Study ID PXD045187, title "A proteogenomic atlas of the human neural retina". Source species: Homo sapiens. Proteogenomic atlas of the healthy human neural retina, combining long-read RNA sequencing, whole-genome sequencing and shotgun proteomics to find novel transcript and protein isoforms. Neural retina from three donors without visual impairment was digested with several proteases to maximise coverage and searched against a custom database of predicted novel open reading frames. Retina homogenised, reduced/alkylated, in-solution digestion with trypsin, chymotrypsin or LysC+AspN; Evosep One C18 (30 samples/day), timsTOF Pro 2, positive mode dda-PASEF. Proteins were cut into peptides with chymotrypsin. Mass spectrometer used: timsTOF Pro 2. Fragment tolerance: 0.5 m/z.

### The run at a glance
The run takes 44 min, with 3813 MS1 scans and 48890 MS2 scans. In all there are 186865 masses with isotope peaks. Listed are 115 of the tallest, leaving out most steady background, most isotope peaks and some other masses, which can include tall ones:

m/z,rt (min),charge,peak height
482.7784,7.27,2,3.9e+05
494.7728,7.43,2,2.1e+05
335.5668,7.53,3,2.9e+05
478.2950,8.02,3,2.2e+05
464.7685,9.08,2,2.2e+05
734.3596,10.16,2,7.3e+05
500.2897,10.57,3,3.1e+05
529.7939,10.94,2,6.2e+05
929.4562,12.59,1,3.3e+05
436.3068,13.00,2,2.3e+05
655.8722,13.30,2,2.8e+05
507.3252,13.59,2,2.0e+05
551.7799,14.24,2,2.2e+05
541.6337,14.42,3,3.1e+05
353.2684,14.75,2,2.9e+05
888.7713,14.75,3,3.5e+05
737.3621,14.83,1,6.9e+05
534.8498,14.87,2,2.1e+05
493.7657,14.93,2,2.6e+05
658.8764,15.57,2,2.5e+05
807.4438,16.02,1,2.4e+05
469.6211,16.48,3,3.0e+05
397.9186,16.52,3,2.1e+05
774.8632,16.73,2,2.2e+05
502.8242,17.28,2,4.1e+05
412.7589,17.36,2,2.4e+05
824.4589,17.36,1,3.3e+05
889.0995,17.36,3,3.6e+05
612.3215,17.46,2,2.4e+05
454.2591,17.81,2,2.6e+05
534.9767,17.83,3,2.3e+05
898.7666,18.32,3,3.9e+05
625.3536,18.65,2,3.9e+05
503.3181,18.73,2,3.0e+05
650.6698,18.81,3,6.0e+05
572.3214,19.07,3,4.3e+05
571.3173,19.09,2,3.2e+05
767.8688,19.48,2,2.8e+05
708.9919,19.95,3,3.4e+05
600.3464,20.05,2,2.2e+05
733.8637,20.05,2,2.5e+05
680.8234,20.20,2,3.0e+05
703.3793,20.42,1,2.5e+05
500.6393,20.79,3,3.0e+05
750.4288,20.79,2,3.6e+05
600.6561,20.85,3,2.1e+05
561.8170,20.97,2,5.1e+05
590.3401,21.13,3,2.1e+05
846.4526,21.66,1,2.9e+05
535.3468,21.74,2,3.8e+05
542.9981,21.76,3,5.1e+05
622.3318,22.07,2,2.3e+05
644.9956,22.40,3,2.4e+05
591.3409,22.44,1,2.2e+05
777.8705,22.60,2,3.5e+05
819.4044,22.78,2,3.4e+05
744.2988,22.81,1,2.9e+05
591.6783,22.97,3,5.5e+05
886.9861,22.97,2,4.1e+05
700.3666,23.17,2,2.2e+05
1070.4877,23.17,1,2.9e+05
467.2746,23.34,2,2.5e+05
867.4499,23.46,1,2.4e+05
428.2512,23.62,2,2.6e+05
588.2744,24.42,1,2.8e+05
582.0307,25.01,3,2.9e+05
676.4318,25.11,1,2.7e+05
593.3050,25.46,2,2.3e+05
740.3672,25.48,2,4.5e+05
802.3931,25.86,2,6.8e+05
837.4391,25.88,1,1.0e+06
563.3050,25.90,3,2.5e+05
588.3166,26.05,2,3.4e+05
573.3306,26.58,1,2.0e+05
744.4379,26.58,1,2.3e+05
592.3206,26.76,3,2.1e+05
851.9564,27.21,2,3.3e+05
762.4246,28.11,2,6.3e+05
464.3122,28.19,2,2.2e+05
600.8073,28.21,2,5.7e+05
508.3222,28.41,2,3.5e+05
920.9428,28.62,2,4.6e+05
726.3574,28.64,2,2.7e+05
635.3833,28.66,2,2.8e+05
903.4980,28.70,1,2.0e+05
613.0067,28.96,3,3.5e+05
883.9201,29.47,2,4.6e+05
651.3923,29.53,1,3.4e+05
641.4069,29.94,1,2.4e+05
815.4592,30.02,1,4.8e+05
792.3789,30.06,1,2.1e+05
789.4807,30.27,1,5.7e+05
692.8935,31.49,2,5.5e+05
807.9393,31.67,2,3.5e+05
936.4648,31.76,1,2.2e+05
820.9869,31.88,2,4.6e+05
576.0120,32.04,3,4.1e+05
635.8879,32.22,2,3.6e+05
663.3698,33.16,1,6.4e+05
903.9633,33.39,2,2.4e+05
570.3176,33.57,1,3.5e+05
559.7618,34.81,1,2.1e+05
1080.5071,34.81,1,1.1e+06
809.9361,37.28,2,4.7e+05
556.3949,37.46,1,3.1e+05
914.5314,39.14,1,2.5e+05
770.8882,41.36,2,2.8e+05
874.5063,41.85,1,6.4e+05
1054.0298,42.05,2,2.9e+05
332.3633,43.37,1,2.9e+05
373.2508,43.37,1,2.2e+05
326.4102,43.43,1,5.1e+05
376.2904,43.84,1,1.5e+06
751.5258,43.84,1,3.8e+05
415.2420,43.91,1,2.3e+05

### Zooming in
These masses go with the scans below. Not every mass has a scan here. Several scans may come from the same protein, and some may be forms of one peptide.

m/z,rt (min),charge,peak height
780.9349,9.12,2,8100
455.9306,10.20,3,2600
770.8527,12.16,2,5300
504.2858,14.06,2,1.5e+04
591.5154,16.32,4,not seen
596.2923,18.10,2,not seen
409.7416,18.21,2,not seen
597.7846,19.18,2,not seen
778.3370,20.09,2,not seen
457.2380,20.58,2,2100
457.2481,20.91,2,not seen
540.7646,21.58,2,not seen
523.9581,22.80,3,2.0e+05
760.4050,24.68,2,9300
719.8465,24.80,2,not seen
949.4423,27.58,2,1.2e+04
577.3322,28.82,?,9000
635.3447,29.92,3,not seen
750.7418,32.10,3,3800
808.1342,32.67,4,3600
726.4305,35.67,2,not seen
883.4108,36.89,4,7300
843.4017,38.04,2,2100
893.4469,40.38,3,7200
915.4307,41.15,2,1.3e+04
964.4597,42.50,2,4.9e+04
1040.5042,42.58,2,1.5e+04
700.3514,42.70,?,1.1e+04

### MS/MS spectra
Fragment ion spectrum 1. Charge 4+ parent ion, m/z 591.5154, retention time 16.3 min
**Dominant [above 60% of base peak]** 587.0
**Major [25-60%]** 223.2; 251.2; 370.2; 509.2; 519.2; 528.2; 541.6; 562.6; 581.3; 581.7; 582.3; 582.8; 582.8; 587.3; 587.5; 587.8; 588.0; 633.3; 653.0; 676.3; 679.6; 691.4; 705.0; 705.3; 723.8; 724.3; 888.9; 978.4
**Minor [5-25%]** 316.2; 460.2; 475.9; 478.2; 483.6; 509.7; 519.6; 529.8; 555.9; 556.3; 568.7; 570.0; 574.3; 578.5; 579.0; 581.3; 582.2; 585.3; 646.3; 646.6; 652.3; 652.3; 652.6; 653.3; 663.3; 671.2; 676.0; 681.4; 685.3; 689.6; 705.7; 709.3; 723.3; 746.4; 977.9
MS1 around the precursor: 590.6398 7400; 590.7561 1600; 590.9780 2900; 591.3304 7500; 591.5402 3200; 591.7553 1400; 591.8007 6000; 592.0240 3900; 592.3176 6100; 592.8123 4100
Proposed sequence: HLHWGSSDDHGSEHTVDGVKY
Conf.: confident
Runners-up: none found
Source protein: Carbonic anhydrase 3 (CA3, P07451)
Peak annotations:
mz,ion
223.2,a2
251.2,b2
316.2,b5^2
370.2,b3-H2O
574.3,b4
581.3,y5
723.3,b13^2
977.9,b18^2

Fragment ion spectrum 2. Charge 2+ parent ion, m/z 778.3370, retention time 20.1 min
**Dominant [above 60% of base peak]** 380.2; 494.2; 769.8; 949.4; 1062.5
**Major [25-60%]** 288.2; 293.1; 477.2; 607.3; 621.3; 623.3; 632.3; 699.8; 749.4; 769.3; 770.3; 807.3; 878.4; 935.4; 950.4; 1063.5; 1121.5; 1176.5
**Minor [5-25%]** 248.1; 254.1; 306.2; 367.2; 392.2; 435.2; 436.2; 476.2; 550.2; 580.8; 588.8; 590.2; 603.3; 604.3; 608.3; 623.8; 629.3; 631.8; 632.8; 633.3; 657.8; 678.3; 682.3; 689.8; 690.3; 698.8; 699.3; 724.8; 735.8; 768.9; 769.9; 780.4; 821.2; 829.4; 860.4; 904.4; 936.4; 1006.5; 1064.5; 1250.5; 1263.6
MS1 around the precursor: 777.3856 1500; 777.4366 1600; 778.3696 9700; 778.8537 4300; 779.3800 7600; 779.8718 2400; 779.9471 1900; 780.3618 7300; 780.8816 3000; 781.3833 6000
Proposed sequence: ASFEDAKEALNSC(cam)N
Conf.: confident
Runners-up: none found
Source protein: Nucleolin (NCL, P19338)
Peak annotations:
mz,ion
288.2,b3-H2O
293.1,y2
306.2,b3
380.2,y3
435.2,b4
476.2,y4-H2O
477.2,y4-NH3
494.2,y4
550.2,b5
588.8,b11^2
590.2,y5-NH3
603.3,b6-H2O
607.3,y5
608.3,y5 M+1
621.3,b6
632.3,b12^2
678.3,y6
699.3,y12^2
749.4,b7
769.3,parent-H2O^2
807.3,y7
860.4,b8-H2O
878.4,b8
935.4,y8
936.4,y8 M+1
949.4,b9
950.4,b9 M+1
1006.5,y9
1062.5,b10
1063.5,b10 M+1
1121.5,y10
1176.5,b11
1250.5,y11
1263.6,b12

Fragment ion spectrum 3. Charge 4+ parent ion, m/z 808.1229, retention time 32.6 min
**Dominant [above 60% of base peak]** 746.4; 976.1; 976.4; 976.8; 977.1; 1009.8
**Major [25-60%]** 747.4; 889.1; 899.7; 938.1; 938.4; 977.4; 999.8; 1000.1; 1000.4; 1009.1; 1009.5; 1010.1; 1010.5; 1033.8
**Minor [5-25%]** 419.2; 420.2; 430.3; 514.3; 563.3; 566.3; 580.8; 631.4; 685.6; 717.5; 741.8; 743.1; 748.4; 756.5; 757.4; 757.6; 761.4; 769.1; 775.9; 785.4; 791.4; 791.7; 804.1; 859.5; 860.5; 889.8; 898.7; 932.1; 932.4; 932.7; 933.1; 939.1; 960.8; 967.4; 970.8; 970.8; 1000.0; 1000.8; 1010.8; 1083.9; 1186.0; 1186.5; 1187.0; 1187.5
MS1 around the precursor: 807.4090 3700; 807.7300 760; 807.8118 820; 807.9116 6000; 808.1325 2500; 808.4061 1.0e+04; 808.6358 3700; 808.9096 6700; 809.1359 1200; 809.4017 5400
Proposed sequence: GFVDFNSEEDAKAAKEAMEDGEIDGNKVTL
Conf.: fairly confident
Runners-up: none found
Source protein: Nucleolin (NCL, P19338)
Peak annotations:
mz,ion
419.2,b4
430.3,y8^2
566.3,b5
631.4,y6
746.4,y7
747.4,y7 M+1
859.5,y8
860.5,y8 M+1
889.1,y25^3
976.4,y27^3
1000.1,b28^3
1009.5,y28^3
1033.8,b29^3
1186.0,b22^2

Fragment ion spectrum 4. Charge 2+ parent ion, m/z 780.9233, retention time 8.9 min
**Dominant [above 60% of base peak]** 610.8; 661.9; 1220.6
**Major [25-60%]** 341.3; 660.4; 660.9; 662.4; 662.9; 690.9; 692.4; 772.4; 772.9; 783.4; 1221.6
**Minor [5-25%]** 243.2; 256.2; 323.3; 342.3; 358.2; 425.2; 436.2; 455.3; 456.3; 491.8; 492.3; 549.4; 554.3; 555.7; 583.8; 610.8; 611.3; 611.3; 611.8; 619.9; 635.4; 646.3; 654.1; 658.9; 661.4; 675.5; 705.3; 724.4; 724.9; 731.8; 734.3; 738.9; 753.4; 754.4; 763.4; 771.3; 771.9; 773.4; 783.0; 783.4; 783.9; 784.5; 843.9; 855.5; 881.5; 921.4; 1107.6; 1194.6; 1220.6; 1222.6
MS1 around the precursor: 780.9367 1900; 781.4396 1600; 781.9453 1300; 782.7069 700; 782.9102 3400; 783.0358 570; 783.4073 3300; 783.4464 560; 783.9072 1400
Proposed sequence: IKVPQNQNGKSKGY
Conf.: confident
Runners-up: none found
Source protein: Nucleolin (NCL, P19338)
Peak annotations:
mz,ion
323.3,b3-H2O
341.3,b3
436.2,y4-H2O
549.4,b5-NH3
610.8,y11^2
660.4,y12^2
661.9,b12^2
662.4,b6-H2O
724.4,y13^2
753.4,y7
771.9,parent-H2O^2
881.5,y8
1107.6,b10
1194.6,b11
1220.6,y11

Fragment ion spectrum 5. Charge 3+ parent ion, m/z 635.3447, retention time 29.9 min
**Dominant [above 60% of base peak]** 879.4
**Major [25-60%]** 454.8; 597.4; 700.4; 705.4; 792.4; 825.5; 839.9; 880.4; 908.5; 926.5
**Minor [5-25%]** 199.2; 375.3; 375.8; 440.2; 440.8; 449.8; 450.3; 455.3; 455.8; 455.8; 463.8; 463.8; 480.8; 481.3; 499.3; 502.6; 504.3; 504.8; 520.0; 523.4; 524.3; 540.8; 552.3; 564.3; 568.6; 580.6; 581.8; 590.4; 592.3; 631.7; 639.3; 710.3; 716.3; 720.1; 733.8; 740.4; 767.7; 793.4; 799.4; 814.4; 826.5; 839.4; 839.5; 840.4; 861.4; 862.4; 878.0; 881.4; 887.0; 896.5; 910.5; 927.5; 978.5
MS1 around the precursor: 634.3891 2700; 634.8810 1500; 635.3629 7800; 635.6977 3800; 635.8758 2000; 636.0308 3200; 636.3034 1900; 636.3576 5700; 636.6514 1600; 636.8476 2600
Proposed sequence: LLLKEPMTVSSDQMAKL
Conf.: confident
Runners-up: none found
Source protein: Carbonic anhydrase 3 (CA3, P07451)
Peak annotations:
mz,ion
199.2,a2
440.2,y8^2
450.3,b4-H2O
454.8,b8-H2O^2
463.8,b8^2
590.4,y5
597.4,b5
705.4,y6
792.4,y7
793.4,y7 M+1
825.5,b7
826.5,b7 M+1
839.4,y15^2
879.4,y8
880.4,y8 M+1
887.0,b16^2 or y16-H2O^2
896.5,y16^2
908.5,b8-H2O
926.5,b8
927.5,b8 M+1
978.5,y9

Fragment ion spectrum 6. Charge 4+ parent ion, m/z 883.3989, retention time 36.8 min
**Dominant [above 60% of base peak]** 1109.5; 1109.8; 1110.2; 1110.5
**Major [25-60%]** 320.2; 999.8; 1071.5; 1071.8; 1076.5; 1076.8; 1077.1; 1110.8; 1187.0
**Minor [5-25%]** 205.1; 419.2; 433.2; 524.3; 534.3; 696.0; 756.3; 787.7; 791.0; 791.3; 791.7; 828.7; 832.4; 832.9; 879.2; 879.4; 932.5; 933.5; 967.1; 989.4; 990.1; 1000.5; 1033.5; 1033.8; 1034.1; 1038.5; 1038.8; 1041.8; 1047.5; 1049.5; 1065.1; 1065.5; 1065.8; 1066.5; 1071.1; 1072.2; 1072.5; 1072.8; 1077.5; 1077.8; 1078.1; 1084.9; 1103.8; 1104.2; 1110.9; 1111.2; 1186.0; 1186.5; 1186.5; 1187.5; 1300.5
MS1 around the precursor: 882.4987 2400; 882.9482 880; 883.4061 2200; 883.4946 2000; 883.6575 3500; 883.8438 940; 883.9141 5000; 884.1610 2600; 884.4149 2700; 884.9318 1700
Relative to scan 3, this peptide measures about 301.10 Da heavier. The peaks in common include scan 3's b4, b22^2 and b29^3. Shifted by that mass, divided by the ion's charge: that scan's y6 to 932.5 (y8 here), y7 to 1047.5 (y9 here), y25^3 to 989.4 (y27^3 here), y27^3 to 1076.8 (y29^3 here).
Proposed sequence: GFVDFNSEEDAKAAKEAMEDGEIDGNKVTLDW
Conf.: fairly confident
Runners-up: none found
Source protein: Nucleolin (NCL, P19338)
Peak annotations:
mz,ion
205.1,y1 or b2
320.2,y2
419.2,b4
433.2,y3
524.3,y9^2
534.3,y4
791.3,b22^3
932.5,y8
967.1,b27^3
989.4,y27^3
1033.8,b29^3
1038.5,y28^3
1047.5,y9
1071.5,b30^3
1076.8,y29^3
1109.5,y30^3 or b31^3
1186.5,b22^2
1300.5,b24^2

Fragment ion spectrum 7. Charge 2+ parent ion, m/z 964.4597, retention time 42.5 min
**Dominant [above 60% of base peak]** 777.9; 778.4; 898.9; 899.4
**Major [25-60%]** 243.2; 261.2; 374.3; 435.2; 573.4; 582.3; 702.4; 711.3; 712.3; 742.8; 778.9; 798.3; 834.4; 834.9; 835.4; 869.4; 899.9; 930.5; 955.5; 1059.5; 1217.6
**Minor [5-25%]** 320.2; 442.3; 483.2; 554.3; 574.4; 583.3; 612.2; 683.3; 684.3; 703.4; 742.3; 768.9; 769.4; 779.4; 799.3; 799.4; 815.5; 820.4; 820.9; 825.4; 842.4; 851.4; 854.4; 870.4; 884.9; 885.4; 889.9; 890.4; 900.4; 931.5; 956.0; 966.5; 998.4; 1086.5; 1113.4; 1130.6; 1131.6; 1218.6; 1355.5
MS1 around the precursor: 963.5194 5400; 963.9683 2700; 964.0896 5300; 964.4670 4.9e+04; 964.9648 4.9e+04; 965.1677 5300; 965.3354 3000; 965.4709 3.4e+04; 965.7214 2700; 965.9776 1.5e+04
Proposed sequence: GYVDFESAEDLEKALEL
Conf.: confident
Runners-up: none found
Source protein: Nucleolin (NCL, P19338)
Peak annotations:
mz,ion
243.2,y2-H2O
261.2,y2
320.2,b3
374.3,y3
435.2,b4
554.3,a5
573.4,y5
574.4,y5 M+1
582.3,b5
583.3,b5 M+1
683.3,a6
702.4,y6
703.4,y6 M+1
711.3,b6
712.3,b6 M+1
742.3,b13^2
777.9,b14^2
798.3,b7
799.3,b7 M+1
815.5,y7
834.4,b15^2
851.4,b8-H2O
854.4,y15^2
869.4,b8
870.4,b8 M+1
898.9,b16^2
930.5,y8
931.5,y8 M+1
955.5,parent-H2O^2
998.4,b9
1059.5,y9
1113.4,b10
1130.6,y10
1217.6,y11
1218.6,y11 M+1
1355.5,b12

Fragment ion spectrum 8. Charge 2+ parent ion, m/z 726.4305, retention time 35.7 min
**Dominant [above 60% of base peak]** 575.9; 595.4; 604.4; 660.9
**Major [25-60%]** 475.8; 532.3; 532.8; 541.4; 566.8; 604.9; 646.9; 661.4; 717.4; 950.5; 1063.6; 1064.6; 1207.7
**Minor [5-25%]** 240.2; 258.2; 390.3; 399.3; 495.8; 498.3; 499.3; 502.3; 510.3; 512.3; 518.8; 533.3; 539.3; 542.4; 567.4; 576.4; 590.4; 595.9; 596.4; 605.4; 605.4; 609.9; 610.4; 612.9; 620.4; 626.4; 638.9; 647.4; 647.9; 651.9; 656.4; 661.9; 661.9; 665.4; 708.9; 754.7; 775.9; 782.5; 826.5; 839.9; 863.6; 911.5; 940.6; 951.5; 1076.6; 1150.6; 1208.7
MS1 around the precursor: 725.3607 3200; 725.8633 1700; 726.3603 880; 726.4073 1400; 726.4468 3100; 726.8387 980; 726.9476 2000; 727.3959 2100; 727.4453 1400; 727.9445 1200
Proposed sequence: LSALRPSGPALSGLL
Conf.: confident
Runners-up: none found
Source protein: Phosphopantothenate--cysteine ligase (PPCS, Q9HAB8)
Peak annotations:
mz,ion
475.8,b10^2
502.3,y5
532.3,b11^2
541.4,b5
542.4,b5 M+1
575.9,b12^2
604.4,b13^2
610.4,a6
620.4,b6-H2O
626.4,y13^2
660.9,b14^2 or y14-H2O^2
717.4,parent-H2O^2
782.5,b8
911.5,y10
950.5,b10
951.5,b10 M+1
1063.6,b11
1150.6,b12
1207.7,b13
1208.7,b13 M+1

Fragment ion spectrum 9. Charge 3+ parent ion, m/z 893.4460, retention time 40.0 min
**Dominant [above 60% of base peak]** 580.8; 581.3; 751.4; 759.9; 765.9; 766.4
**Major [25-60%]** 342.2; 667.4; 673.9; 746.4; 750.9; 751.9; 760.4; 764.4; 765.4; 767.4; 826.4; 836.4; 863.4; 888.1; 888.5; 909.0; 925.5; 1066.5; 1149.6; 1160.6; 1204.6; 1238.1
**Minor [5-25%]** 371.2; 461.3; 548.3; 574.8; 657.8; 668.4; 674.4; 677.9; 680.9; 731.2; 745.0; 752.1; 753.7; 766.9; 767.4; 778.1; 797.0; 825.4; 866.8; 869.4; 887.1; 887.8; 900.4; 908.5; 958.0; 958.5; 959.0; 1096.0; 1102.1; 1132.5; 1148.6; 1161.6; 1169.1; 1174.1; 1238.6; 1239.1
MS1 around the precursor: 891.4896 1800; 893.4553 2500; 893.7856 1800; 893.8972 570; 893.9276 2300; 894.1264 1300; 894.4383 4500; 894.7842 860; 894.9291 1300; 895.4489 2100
Proposed sequence: GNVAFPHLPGSAPSWPSLVDTSKQW
Conf.: confident
Runners-up: none found
Source protein: Pre-mRNA 3'-end-processing factor FIP1 (FIP1L1, Q6UN15)
Peak annotations:
mz,ion
342.2,b4
461.3,y3
548.3,y4
574.8,b12^2
580.8,y10^2
657.8,b14-H2O^2
673.9,y11^2
746.4,y6-H2O
750.9,b15-H2O^2
759.9,b15^2
764.4,y6
765.9,y13^2
836.4,b8
863.4,y7
887.8,parent-H2O^3
908.5,b18^2
958.0,b19^2
1066.5,b21^2
1096.0,y20^2
1148.6,b12
1160.6,y10
1161.6,y10 M+1
1169.1,y21^2
1174.1,b23^2
1204.6,y22^2
1238.1,b24^2

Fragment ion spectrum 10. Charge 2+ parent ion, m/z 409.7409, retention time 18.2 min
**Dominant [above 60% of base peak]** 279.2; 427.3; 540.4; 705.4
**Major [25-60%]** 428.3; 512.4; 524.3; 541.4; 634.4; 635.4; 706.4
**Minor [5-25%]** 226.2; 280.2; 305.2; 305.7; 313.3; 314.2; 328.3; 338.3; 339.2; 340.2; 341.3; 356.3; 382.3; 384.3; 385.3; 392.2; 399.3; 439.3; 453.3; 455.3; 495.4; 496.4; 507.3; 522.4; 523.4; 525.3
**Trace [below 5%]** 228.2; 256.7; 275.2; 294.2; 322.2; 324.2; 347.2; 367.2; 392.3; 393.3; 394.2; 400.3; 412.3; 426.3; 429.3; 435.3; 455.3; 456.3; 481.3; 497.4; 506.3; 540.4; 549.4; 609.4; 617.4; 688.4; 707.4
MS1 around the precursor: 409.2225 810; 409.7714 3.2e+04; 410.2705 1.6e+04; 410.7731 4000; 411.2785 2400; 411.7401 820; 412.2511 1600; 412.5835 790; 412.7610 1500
Proposed sequence: LAKNLPY
Conf.: confident
Runners-up: none found
Source protein: Nucleolin (NCL, P19338)
Peak annotations:
mz,ion
279.2,y2
313.3,b3
392.2,y3
399.3,a4
427.3,b4
428.3,b4 M+1
506.3,y4
512.4,a5
522.4,b5-H2O
523.4,b5-NH3
540.4,b5
541.4,b5 M+1
617.4,y5-NH3
634.4,y5
635.4,y5 M+1
688.4,y6-NH3
705.4,y6
706.4,y6 M+1

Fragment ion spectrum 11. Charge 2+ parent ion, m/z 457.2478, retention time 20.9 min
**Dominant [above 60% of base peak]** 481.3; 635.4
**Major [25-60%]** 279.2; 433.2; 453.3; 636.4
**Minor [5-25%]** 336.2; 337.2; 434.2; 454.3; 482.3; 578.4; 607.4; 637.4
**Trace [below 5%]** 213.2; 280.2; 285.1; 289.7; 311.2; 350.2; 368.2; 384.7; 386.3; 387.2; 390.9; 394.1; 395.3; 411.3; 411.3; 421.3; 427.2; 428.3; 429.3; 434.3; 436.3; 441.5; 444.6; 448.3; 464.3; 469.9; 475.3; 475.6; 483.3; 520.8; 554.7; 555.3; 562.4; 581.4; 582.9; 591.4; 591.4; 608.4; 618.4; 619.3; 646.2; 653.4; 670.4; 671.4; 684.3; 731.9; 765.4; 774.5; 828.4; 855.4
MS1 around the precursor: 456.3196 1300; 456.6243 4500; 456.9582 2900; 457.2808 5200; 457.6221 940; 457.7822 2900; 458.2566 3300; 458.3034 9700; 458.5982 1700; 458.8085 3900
Proposed sequence: RVGPAPGPY
Conf.: tentative
Runners-up: RGGPLPGPY (doubtful)
Peak annotations (top candidate):
mz,ion
279.2,y2
336.2,y3
433.2,y4
434.2,y4 M+1
453.3,a5
481.3,b5
482.3,b5 M+1
578.4,b6
607.4,a7
618.4,b7-NH3
619.3,b7-NH3 M+1
635.4,b7
636.4,b7 M+1

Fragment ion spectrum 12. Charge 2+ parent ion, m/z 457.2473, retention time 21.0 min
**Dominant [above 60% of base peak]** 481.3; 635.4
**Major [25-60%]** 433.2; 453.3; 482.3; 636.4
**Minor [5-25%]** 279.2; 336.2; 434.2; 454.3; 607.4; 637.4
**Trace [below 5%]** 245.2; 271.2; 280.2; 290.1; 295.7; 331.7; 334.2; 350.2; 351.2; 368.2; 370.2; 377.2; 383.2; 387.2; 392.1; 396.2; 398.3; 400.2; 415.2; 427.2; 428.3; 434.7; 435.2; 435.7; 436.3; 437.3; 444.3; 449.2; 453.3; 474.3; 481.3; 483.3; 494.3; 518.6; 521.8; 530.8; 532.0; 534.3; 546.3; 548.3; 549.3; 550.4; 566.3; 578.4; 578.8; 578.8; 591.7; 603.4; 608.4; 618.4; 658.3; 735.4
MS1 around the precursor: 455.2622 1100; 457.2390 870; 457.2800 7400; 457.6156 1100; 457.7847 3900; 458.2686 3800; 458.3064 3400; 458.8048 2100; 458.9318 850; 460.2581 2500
Proposed sequence: RGGPLPGPY
Conf.: leaning
Runners-up: RVGPAPGPY (doubtful)
Source protein: Carbonic anhydrase 3 (CA3, P07451), if the peptide is right
Peak annotations (top candidate):
mz,ion
271.2,b3
279.2,y2
336.2,y3
368.2,b4
433.2,y4
434.2,y4 M+1
481.3,b5
578.4,b6
607.4,a7
618.4,b7-NH3
635.4,b7
636.4,b7 M+1

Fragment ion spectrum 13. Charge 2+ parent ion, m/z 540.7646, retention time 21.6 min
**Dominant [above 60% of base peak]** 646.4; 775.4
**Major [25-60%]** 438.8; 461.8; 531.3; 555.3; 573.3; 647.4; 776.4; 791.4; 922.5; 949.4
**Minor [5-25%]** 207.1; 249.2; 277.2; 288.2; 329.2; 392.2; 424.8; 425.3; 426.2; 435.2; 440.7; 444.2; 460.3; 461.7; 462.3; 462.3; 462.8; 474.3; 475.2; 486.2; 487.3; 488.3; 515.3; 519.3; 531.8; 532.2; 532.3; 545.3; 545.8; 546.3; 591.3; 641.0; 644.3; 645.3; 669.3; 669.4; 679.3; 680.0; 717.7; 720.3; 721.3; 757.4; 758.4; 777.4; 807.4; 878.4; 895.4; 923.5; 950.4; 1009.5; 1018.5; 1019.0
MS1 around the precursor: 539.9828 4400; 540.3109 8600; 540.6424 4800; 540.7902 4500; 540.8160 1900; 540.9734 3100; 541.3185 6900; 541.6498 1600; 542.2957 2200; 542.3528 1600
Against scan 2, the neutral mass is about 475.14 Da lighter. Shared peaks include that scan's b4, b8 and b9. Shifted by that mass, divided by the ion's charge: scan 2's y8 to 460.3 (y4 here), y9 to 531.3 (y5 here), y10 to 646.4 (y6 here), y11 to 775.4 (y7 here), y12^2 to 461.8 (y8^2 here).
Proposed sequence: ASFEDAKEAL
Conf.: confident
Runners-up: none found
Source protein: Nucleolin (NCL, P19338)
Peak annotations:
mz,ion
288.2,b3-H2O
435.2,b4
460.3,y4
461.8,y8^2
531.3,y5
531.8,parent-H2O^2
646.4,y6
647.4,y6 M+1
757.4,y7-H2O
775.4,y7
776.4,y7 M+1
878.4,b8
922.5,y8
923.5,y8 M+1
949.4,b9
950.4,b9 M+1
1009.5,y9

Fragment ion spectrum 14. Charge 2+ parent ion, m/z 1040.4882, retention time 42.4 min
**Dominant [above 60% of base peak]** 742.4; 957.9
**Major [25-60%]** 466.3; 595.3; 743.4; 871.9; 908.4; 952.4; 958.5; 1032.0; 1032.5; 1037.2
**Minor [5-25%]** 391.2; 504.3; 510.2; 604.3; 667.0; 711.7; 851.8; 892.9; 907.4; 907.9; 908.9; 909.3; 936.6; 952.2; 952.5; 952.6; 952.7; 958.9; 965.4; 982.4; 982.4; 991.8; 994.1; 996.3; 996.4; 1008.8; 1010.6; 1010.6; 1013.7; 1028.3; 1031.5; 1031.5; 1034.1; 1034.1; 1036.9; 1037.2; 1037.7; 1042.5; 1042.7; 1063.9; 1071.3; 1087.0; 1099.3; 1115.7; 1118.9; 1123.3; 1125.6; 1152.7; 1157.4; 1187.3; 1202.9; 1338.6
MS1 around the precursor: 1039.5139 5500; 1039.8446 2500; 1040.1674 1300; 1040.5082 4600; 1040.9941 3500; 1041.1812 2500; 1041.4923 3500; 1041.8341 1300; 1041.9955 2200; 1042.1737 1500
Proposed sequence: SYSATEETLQEVFEKATF
Conf.: fairly confident
Runners-up: none found
Source protein: Nucleolin (NCL, P19338)
Peak annotations:
mz,ion
391.2,b4-H2O
466.3,y4
510.2,b5
595.3,y5
742.4,y6
743.4,y6 M+1
871.9,y15^2 or b15^2
952.5,y8-H2O
957.9,b17^2
982.4,b9
1032.0,parent-H2O^2
1338.6,b12

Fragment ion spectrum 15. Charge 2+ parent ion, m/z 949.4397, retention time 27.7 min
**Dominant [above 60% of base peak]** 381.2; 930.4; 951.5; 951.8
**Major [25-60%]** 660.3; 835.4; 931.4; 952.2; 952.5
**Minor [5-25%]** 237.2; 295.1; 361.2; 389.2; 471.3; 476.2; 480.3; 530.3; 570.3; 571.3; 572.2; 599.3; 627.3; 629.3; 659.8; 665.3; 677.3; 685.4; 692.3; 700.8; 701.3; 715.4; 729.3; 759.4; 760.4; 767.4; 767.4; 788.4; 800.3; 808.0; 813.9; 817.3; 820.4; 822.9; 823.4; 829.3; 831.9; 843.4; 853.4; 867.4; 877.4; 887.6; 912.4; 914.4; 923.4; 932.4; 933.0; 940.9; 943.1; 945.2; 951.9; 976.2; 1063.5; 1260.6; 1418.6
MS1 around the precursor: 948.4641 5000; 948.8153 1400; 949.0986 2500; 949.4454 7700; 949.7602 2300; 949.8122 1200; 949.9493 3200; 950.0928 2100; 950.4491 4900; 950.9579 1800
Proposed sequence: GTETSNSGTLPQSSAVGSAF
Conf.: fairly confident
Runners-up: none found
Source protein: Protein LSM14 homolog A (LSM14A, Q8ND56)
Peak annotations:
mz,ion
237.2,y2
361.2,a4
381.2,y4
389.2,b4
476.2,b5
480.3,y5
572.2,b6-H2O
660.3,b7-NH3
677.3,b7
817.3,b9-H2O
835.4,b9
853.4,y9
930.4,b10-H2O
931.4,b10-H2O M+1
1063.5,y11
1260.6,b13
1418.6,b15

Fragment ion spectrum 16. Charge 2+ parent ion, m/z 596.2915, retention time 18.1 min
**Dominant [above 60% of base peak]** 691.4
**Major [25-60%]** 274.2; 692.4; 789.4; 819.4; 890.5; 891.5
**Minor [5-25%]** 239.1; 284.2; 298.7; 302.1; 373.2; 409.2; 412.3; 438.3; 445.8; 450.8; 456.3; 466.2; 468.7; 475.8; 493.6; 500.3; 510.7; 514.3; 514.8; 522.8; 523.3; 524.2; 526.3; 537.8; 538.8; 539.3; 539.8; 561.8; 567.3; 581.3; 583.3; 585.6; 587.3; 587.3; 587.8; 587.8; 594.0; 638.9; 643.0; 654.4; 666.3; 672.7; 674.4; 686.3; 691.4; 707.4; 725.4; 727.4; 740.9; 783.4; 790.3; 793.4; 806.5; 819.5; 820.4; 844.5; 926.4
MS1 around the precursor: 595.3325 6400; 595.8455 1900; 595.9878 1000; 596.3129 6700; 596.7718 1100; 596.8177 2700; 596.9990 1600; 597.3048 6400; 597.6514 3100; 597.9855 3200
Proposed sequence: DWAKPKGEGGF
Conf.: confident
Runners-up: none found
Source protein: Nucleolin (NCL, P19338)
Peak annotations:
mz,ion
274.2,a2
284.2,b2-H2O
302.1,b2
373.2,b3
409.2,y4
445.8,y9^2
466.2,y5
538.8,y10^2
581.3,b5-NH3
587.3,parent-H2O^2
691.4,y7
783.4,b7
819.4,y8
890.5,y9

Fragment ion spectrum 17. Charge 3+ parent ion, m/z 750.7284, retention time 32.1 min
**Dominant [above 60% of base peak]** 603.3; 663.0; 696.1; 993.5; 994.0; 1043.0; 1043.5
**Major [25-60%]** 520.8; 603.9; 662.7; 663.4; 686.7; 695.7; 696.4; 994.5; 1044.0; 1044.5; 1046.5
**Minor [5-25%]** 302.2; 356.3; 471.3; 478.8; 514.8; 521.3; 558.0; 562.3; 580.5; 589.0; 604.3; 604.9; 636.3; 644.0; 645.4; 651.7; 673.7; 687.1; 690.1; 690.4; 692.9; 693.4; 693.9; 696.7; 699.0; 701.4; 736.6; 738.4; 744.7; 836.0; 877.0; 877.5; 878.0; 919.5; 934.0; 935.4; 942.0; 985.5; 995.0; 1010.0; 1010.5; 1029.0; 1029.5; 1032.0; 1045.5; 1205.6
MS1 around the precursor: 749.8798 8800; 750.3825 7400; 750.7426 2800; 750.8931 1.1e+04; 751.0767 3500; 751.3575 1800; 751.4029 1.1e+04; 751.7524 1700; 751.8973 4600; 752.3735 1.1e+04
Proposed sequence: VGNLNFNKSAPELKTGISDVF
Conf.: confident
Runners-up: none found
Source protein: Nucleolin (NCL, P19338)
Peak annotations:
mz,ion
356.3,a4
558.0,b16^3
562.3,y5-H2O
580.5,y5
603.3,y11^2
636.3,b12^2
645.4,b6
663.0,b19^3
692.9,b13^2
696.1,b20^3
699.0,y19^3
738.4,y7
744.7,parent-H2O^3
836.0,b16^2
877.5,y16^2
934.0,y17^2
994.0,b19^2
1043.5,b20^2
1205.6,y11

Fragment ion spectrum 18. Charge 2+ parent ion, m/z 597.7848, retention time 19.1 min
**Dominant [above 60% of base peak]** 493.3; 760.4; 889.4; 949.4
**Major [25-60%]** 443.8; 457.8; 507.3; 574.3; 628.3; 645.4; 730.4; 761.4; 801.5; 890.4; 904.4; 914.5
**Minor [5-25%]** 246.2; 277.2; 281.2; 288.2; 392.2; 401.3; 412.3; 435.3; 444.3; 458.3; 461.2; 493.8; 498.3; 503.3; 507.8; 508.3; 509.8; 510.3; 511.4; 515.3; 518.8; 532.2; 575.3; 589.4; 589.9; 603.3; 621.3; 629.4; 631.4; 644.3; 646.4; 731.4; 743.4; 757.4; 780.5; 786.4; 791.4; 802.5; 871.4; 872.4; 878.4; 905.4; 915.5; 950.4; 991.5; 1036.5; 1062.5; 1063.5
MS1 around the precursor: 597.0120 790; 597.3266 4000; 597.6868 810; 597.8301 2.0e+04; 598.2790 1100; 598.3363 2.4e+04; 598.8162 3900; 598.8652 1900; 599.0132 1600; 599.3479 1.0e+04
Compared with scan 13, the neutral mass is about 114.04 Da heavier. Shared peaks include scan 13's b4, b8 and b9. Moved by the same mass: scan 13's y4 to 574.3 (y5 here), y5 to 645.4 (y6 here), y6 to 760.4 (y7 here), y7 to 889.4 (y8 here), y8 to 1036.5 (y9 here).
Proposed sequence: ASFEDAKEALN
Conf.: confident
Runners-up: none found
Source protein: Nucleolin (NCL, P19338)
Peak annotations:
mz,ion
246.2,y2
288.2,b3-H2O
435.3,b4
518.8,y9^2
532.2,b5-H2O
574.3,y5
575.3,y5 M+1
603.3,b6-H2O
621.3,b6
628.3,y6-NH3
629.4,y6-NH3 M+1
645.4,y6
646.4,y6 M+1
743.4,y7-NH3
760.4,y7
761.4,y7 M+1
871.4,y8-H2O
878.4,b8
889.4,y8
890.4,y8 M+1
949.4,b9
950.4,b9 M+1
1036.5,y9
1062.5,b10

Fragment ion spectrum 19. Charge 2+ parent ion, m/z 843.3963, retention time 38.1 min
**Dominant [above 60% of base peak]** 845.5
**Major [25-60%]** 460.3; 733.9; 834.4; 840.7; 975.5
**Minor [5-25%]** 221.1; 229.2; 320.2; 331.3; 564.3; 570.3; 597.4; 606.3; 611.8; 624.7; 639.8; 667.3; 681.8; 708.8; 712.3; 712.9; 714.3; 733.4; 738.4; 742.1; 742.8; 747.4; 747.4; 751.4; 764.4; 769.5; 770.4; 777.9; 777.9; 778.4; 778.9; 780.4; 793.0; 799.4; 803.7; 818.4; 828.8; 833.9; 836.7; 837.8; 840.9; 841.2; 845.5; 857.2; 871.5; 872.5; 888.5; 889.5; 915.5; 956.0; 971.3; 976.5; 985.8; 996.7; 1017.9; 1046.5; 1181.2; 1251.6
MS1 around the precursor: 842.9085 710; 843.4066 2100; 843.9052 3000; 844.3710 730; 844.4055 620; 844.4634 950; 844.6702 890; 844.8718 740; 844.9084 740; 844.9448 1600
Against scan 7, this peptide measures about 242.13 Da lighter. Recurring here: that scan's b3. Shifted by that mass: scan 7's y5 to 331.3 (y3 here), y6 to 460.3 (y4 here), y10 to 888.5 (y8 here), y11 to 975.5 (y9 here).
Proposed sequence: GYVDFESAEDLEKAL
Conf.: confident
Runners-up: none found
Source protein: Nucleolin (NCL, P19338)
Peak annotations:
mz,ion
221.1,b2
320.2,b3
331.3,y3
460.3,y4
564.3,b5-H2O
733.4,y13^2 or b13-H2O^2
780.4,b7-H2O
799.4,y7-H2O
834.4,parent-H2O^2
871.5,y8-NH3
888.5,y8
889.5,y8 M+1
975.5,y9
976.5,y9 M+1
1251.6,y11

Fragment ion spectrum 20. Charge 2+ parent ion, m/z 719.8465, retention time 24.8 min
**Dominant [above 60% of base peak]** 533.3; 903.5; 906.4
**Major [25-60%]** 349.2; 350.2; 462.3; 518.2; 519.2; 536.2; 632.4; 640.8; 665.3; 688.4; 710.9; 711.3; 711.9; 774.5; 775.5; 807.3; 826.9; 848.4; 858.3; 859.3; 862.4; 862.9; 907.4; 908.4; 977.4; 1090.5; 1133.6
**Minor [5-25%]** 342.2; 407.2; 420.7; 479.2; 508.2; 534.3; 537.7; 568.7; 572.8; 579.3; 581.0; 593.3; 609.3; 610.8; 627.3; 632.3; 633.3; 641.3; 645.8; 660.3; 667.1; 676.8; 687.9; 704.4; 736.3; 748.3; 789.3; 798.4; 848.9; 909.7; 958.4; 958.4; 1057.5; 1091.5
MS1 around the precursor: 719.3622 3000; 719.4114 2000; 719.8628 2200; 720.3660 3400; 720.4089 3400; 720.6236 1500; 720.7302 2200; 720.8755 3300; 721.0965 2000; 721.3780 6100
Proposed sequence: no peptide assigned

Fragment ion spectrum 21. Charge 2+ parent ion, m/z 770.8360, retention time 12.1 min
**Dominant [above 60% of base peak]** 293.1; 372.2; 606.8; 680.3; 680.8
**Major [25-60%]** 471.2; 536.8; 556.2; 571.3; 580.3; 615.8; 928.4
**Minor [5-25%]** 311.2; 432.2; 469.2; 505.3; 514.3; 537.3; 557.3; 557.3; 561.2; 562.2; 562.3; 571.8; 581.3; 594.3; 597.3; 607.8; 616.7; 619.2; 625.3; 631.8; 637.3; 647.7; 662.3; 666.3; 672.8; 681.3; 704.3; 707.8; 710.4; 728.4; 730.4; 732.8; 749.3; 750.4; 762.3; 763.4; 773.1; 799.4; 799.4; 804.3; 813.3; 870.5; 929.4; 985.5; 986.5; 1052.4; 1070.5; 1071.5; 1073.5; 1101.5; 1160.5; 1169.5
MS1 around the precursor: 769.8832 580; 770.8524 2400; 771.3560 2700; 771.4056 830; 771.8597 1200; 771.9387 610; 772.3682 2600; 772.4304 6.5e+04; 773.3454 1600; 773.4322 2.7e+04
Proposed sequence: NEQVKEAEGSSAEY
Conf.: confident
Runners-up: none found
Source protein: Nuclear autoantigenic sperm protein (NASP, P49321)
Peak annotations:
mz,ion
293.1,y2-H2O
311.2,y2
372.2,b3
469.2,y4
471.2,b4
536.8,b10^2
556.2,y5
571.3,a5 or b11-H2O^2
580.3,b11^2
680.3,b13^2
710.4,b6-H2O
728.4,b6
799.4,b7
813.3,y8
928.4,b8
929.4,b8 M+1
985.5,b9
986.5,b9 M+1
1052.4,y10-H2O
1070.5,y10
1169.5,y11

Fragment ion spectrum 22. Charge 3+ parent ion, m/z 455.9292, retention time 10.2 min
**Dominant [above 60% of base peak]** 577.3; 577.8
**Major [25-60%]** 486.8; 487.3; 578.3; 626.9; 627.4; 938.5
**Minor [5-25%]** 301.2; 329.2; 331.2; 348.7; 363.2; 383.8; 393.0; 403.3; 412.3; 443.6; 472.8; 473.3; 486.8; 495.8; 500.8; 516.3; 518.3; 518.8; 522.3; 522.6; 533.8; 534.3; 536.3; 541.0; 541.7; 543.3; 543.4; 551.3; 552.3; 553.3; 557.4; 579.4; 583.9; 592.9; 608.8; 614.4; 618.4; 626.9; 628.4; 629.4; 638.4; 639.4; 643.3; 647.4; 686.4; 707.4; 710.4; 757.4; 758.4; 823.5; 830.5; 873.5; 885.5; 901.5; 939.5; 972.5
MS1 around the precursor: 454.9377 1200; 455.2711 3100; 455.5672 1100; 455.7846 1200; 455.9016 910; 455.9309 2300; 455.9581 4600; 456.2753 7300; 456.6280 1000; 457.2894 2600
Proposed sequence: LVSKDGKSKGIAY
Conf.: confident
Runners-up: none found
Source protein: Nucleolin (NCL, P19338)
Peak annotations:
mz,ion
383.8,y7^2
403.3,y8-H2O^2
412.3,y8^2
500.8,b10^2
533.8,y10^2
543.4,b5
551.3,y5
557.4,b11^2
577.3,y11^2
592.9,b12^2
626.9,y12^2
638.4,y6
639.4,y6 M+1
710.4,b7-H2O
823.5,y8
938.5,y9
939.5,y9 M+1

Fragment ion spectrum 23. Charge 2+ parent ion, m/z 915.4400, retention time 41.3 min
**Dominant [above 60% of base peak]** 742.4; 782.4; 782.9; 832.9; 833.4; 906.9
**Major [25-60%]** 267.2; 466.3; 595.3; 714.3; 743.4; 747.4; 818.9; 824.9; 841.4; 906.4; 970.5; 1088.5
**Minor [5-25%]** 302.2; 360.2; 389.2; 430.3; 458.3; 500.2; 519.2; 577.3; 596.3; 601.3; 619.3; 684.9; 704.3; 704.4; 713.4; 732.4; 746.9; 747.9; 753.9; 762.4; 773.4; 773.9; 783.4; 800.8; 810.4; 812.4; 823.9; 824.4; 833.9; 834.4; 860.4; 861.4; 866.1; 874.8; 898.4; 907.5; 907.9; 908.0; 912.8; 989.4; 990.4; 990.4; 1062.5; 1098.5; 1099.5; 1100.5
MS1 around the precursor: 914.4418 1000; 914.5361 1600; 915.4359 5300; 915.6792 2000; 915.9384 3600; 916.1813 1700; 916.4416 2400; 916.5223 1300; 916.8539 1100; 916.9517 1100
Compared with scan 14, the neutral mass is about 250.10 Da lighter. Recurring here: that scan's y4, y5 and y6. Moved by the same mass, divided by the ion's charge: that scan's b9 to 732.4 (b7 here), b12 to 1088.5 (b10 here), b17^2 to 832.9 (b15^2 here).
Proposed sequence: SATEETLQEVFEKATF
Conf.: confident
Runners-up: none found
Source protein: Nucleolin (NCL, P19338)
Peak annotations:
mz,ion
267.2,y2
389.2,b4
466.3,y4
500.2,b5-H2O
577.3,y5-H2O
595.3,y5
601.3,b6-H2O
619.3,b6
704.4,a7
714.3,b7-H2O
732.4,b7
742.4,y6
782.4,b14^2
824.4,y7-NH3
832.9,b15^2
841.4,y7
860.4,b8
906.4,parent-H2O^2
970.5,y8
989.4,b9
990.4,b9 M+1
1088.5,b10
1098.5,y9

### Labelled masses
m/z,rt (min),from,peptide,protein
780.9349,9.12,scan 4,IKVPQNQNGKSKGY,NCL
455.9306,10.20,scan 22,LVSKDGKSKGIAY,NCL
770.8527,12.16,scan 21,NEQVKEAEGSSAEY,NASP
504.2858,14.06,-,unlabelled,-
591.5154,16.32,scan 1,HLHWGSSDDHGSEHTVDGVKY,CA3
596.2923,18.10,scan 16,DWAKPKGEGGF,NCL
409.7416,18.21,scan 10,LAKNLPY,NCL
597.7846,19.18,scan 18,ASFEDAKEALN,NCL
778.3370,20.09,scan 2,ASFEDAKEALNSC(cam)N,NCL
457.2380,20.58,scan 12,RGGPLPGPY (uncertain),"CA3, if the peptide is right"
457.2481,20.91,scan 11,RVGPAPGPY (uncertain),-
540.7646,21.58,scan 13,ASFEDAKEAL,NCL
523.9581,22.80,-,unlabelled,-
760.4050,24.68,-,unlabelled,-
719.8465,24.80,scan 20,unlabelled,-
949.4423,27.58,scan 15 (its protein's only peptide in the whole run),GTETSNSGTLPQSSAVGSAF,LSM14A (rests on one peptide)
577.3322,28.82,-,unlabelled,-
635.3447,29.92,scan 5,LLLKEPMTVSSDQMAKL,CA3
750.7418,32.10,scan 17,VGNLNFNKSAPELKTGISDVF,NCL
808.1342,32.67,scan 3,GFVDFNSEEDAKAAKEAMEDGEIDGNKVTL,NCL
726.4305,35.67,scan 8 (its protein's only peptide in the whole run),LSALRPSGPALSGLL,PPCS (rests on one peptide)
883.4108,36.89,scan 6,GFVDFNSEEDAKAAKEAMEDGEIDGNKVTLDW,NCL
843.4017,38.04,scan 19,GYVDFESAEDLEKAL,NCL
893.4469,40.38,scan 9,GNVAFPHLPGSAPSWPSLVDTSKQW,FIP1L1
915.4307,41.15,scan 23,SATEETLQEVFEKATF,NCL
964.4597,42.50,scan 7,GYVDFESAEDLEKALEL,NCL
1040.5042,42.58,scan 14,SYSATEETLQEVFEKATF,NCL
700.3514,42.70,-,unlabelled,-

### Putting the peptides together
- Scans 1 and 5: 2 peptides of Carbonic anhydrase 3 (CA3, P07451). These scans cover residues 94-114 and 209-225 of its 260 residues. Scan 12 may belong here too.
- Scans 2, 3, 4, 6, 7, 10, 13, 14, 16, 17, 18, 19, 22 and 23: 14 peptides of Nucleolin (NCL, P19338). These scans cover residues 311-331, 350-366, 396-402, 421-433, 494-525, 531-544 and 613-653 of its 710 residues.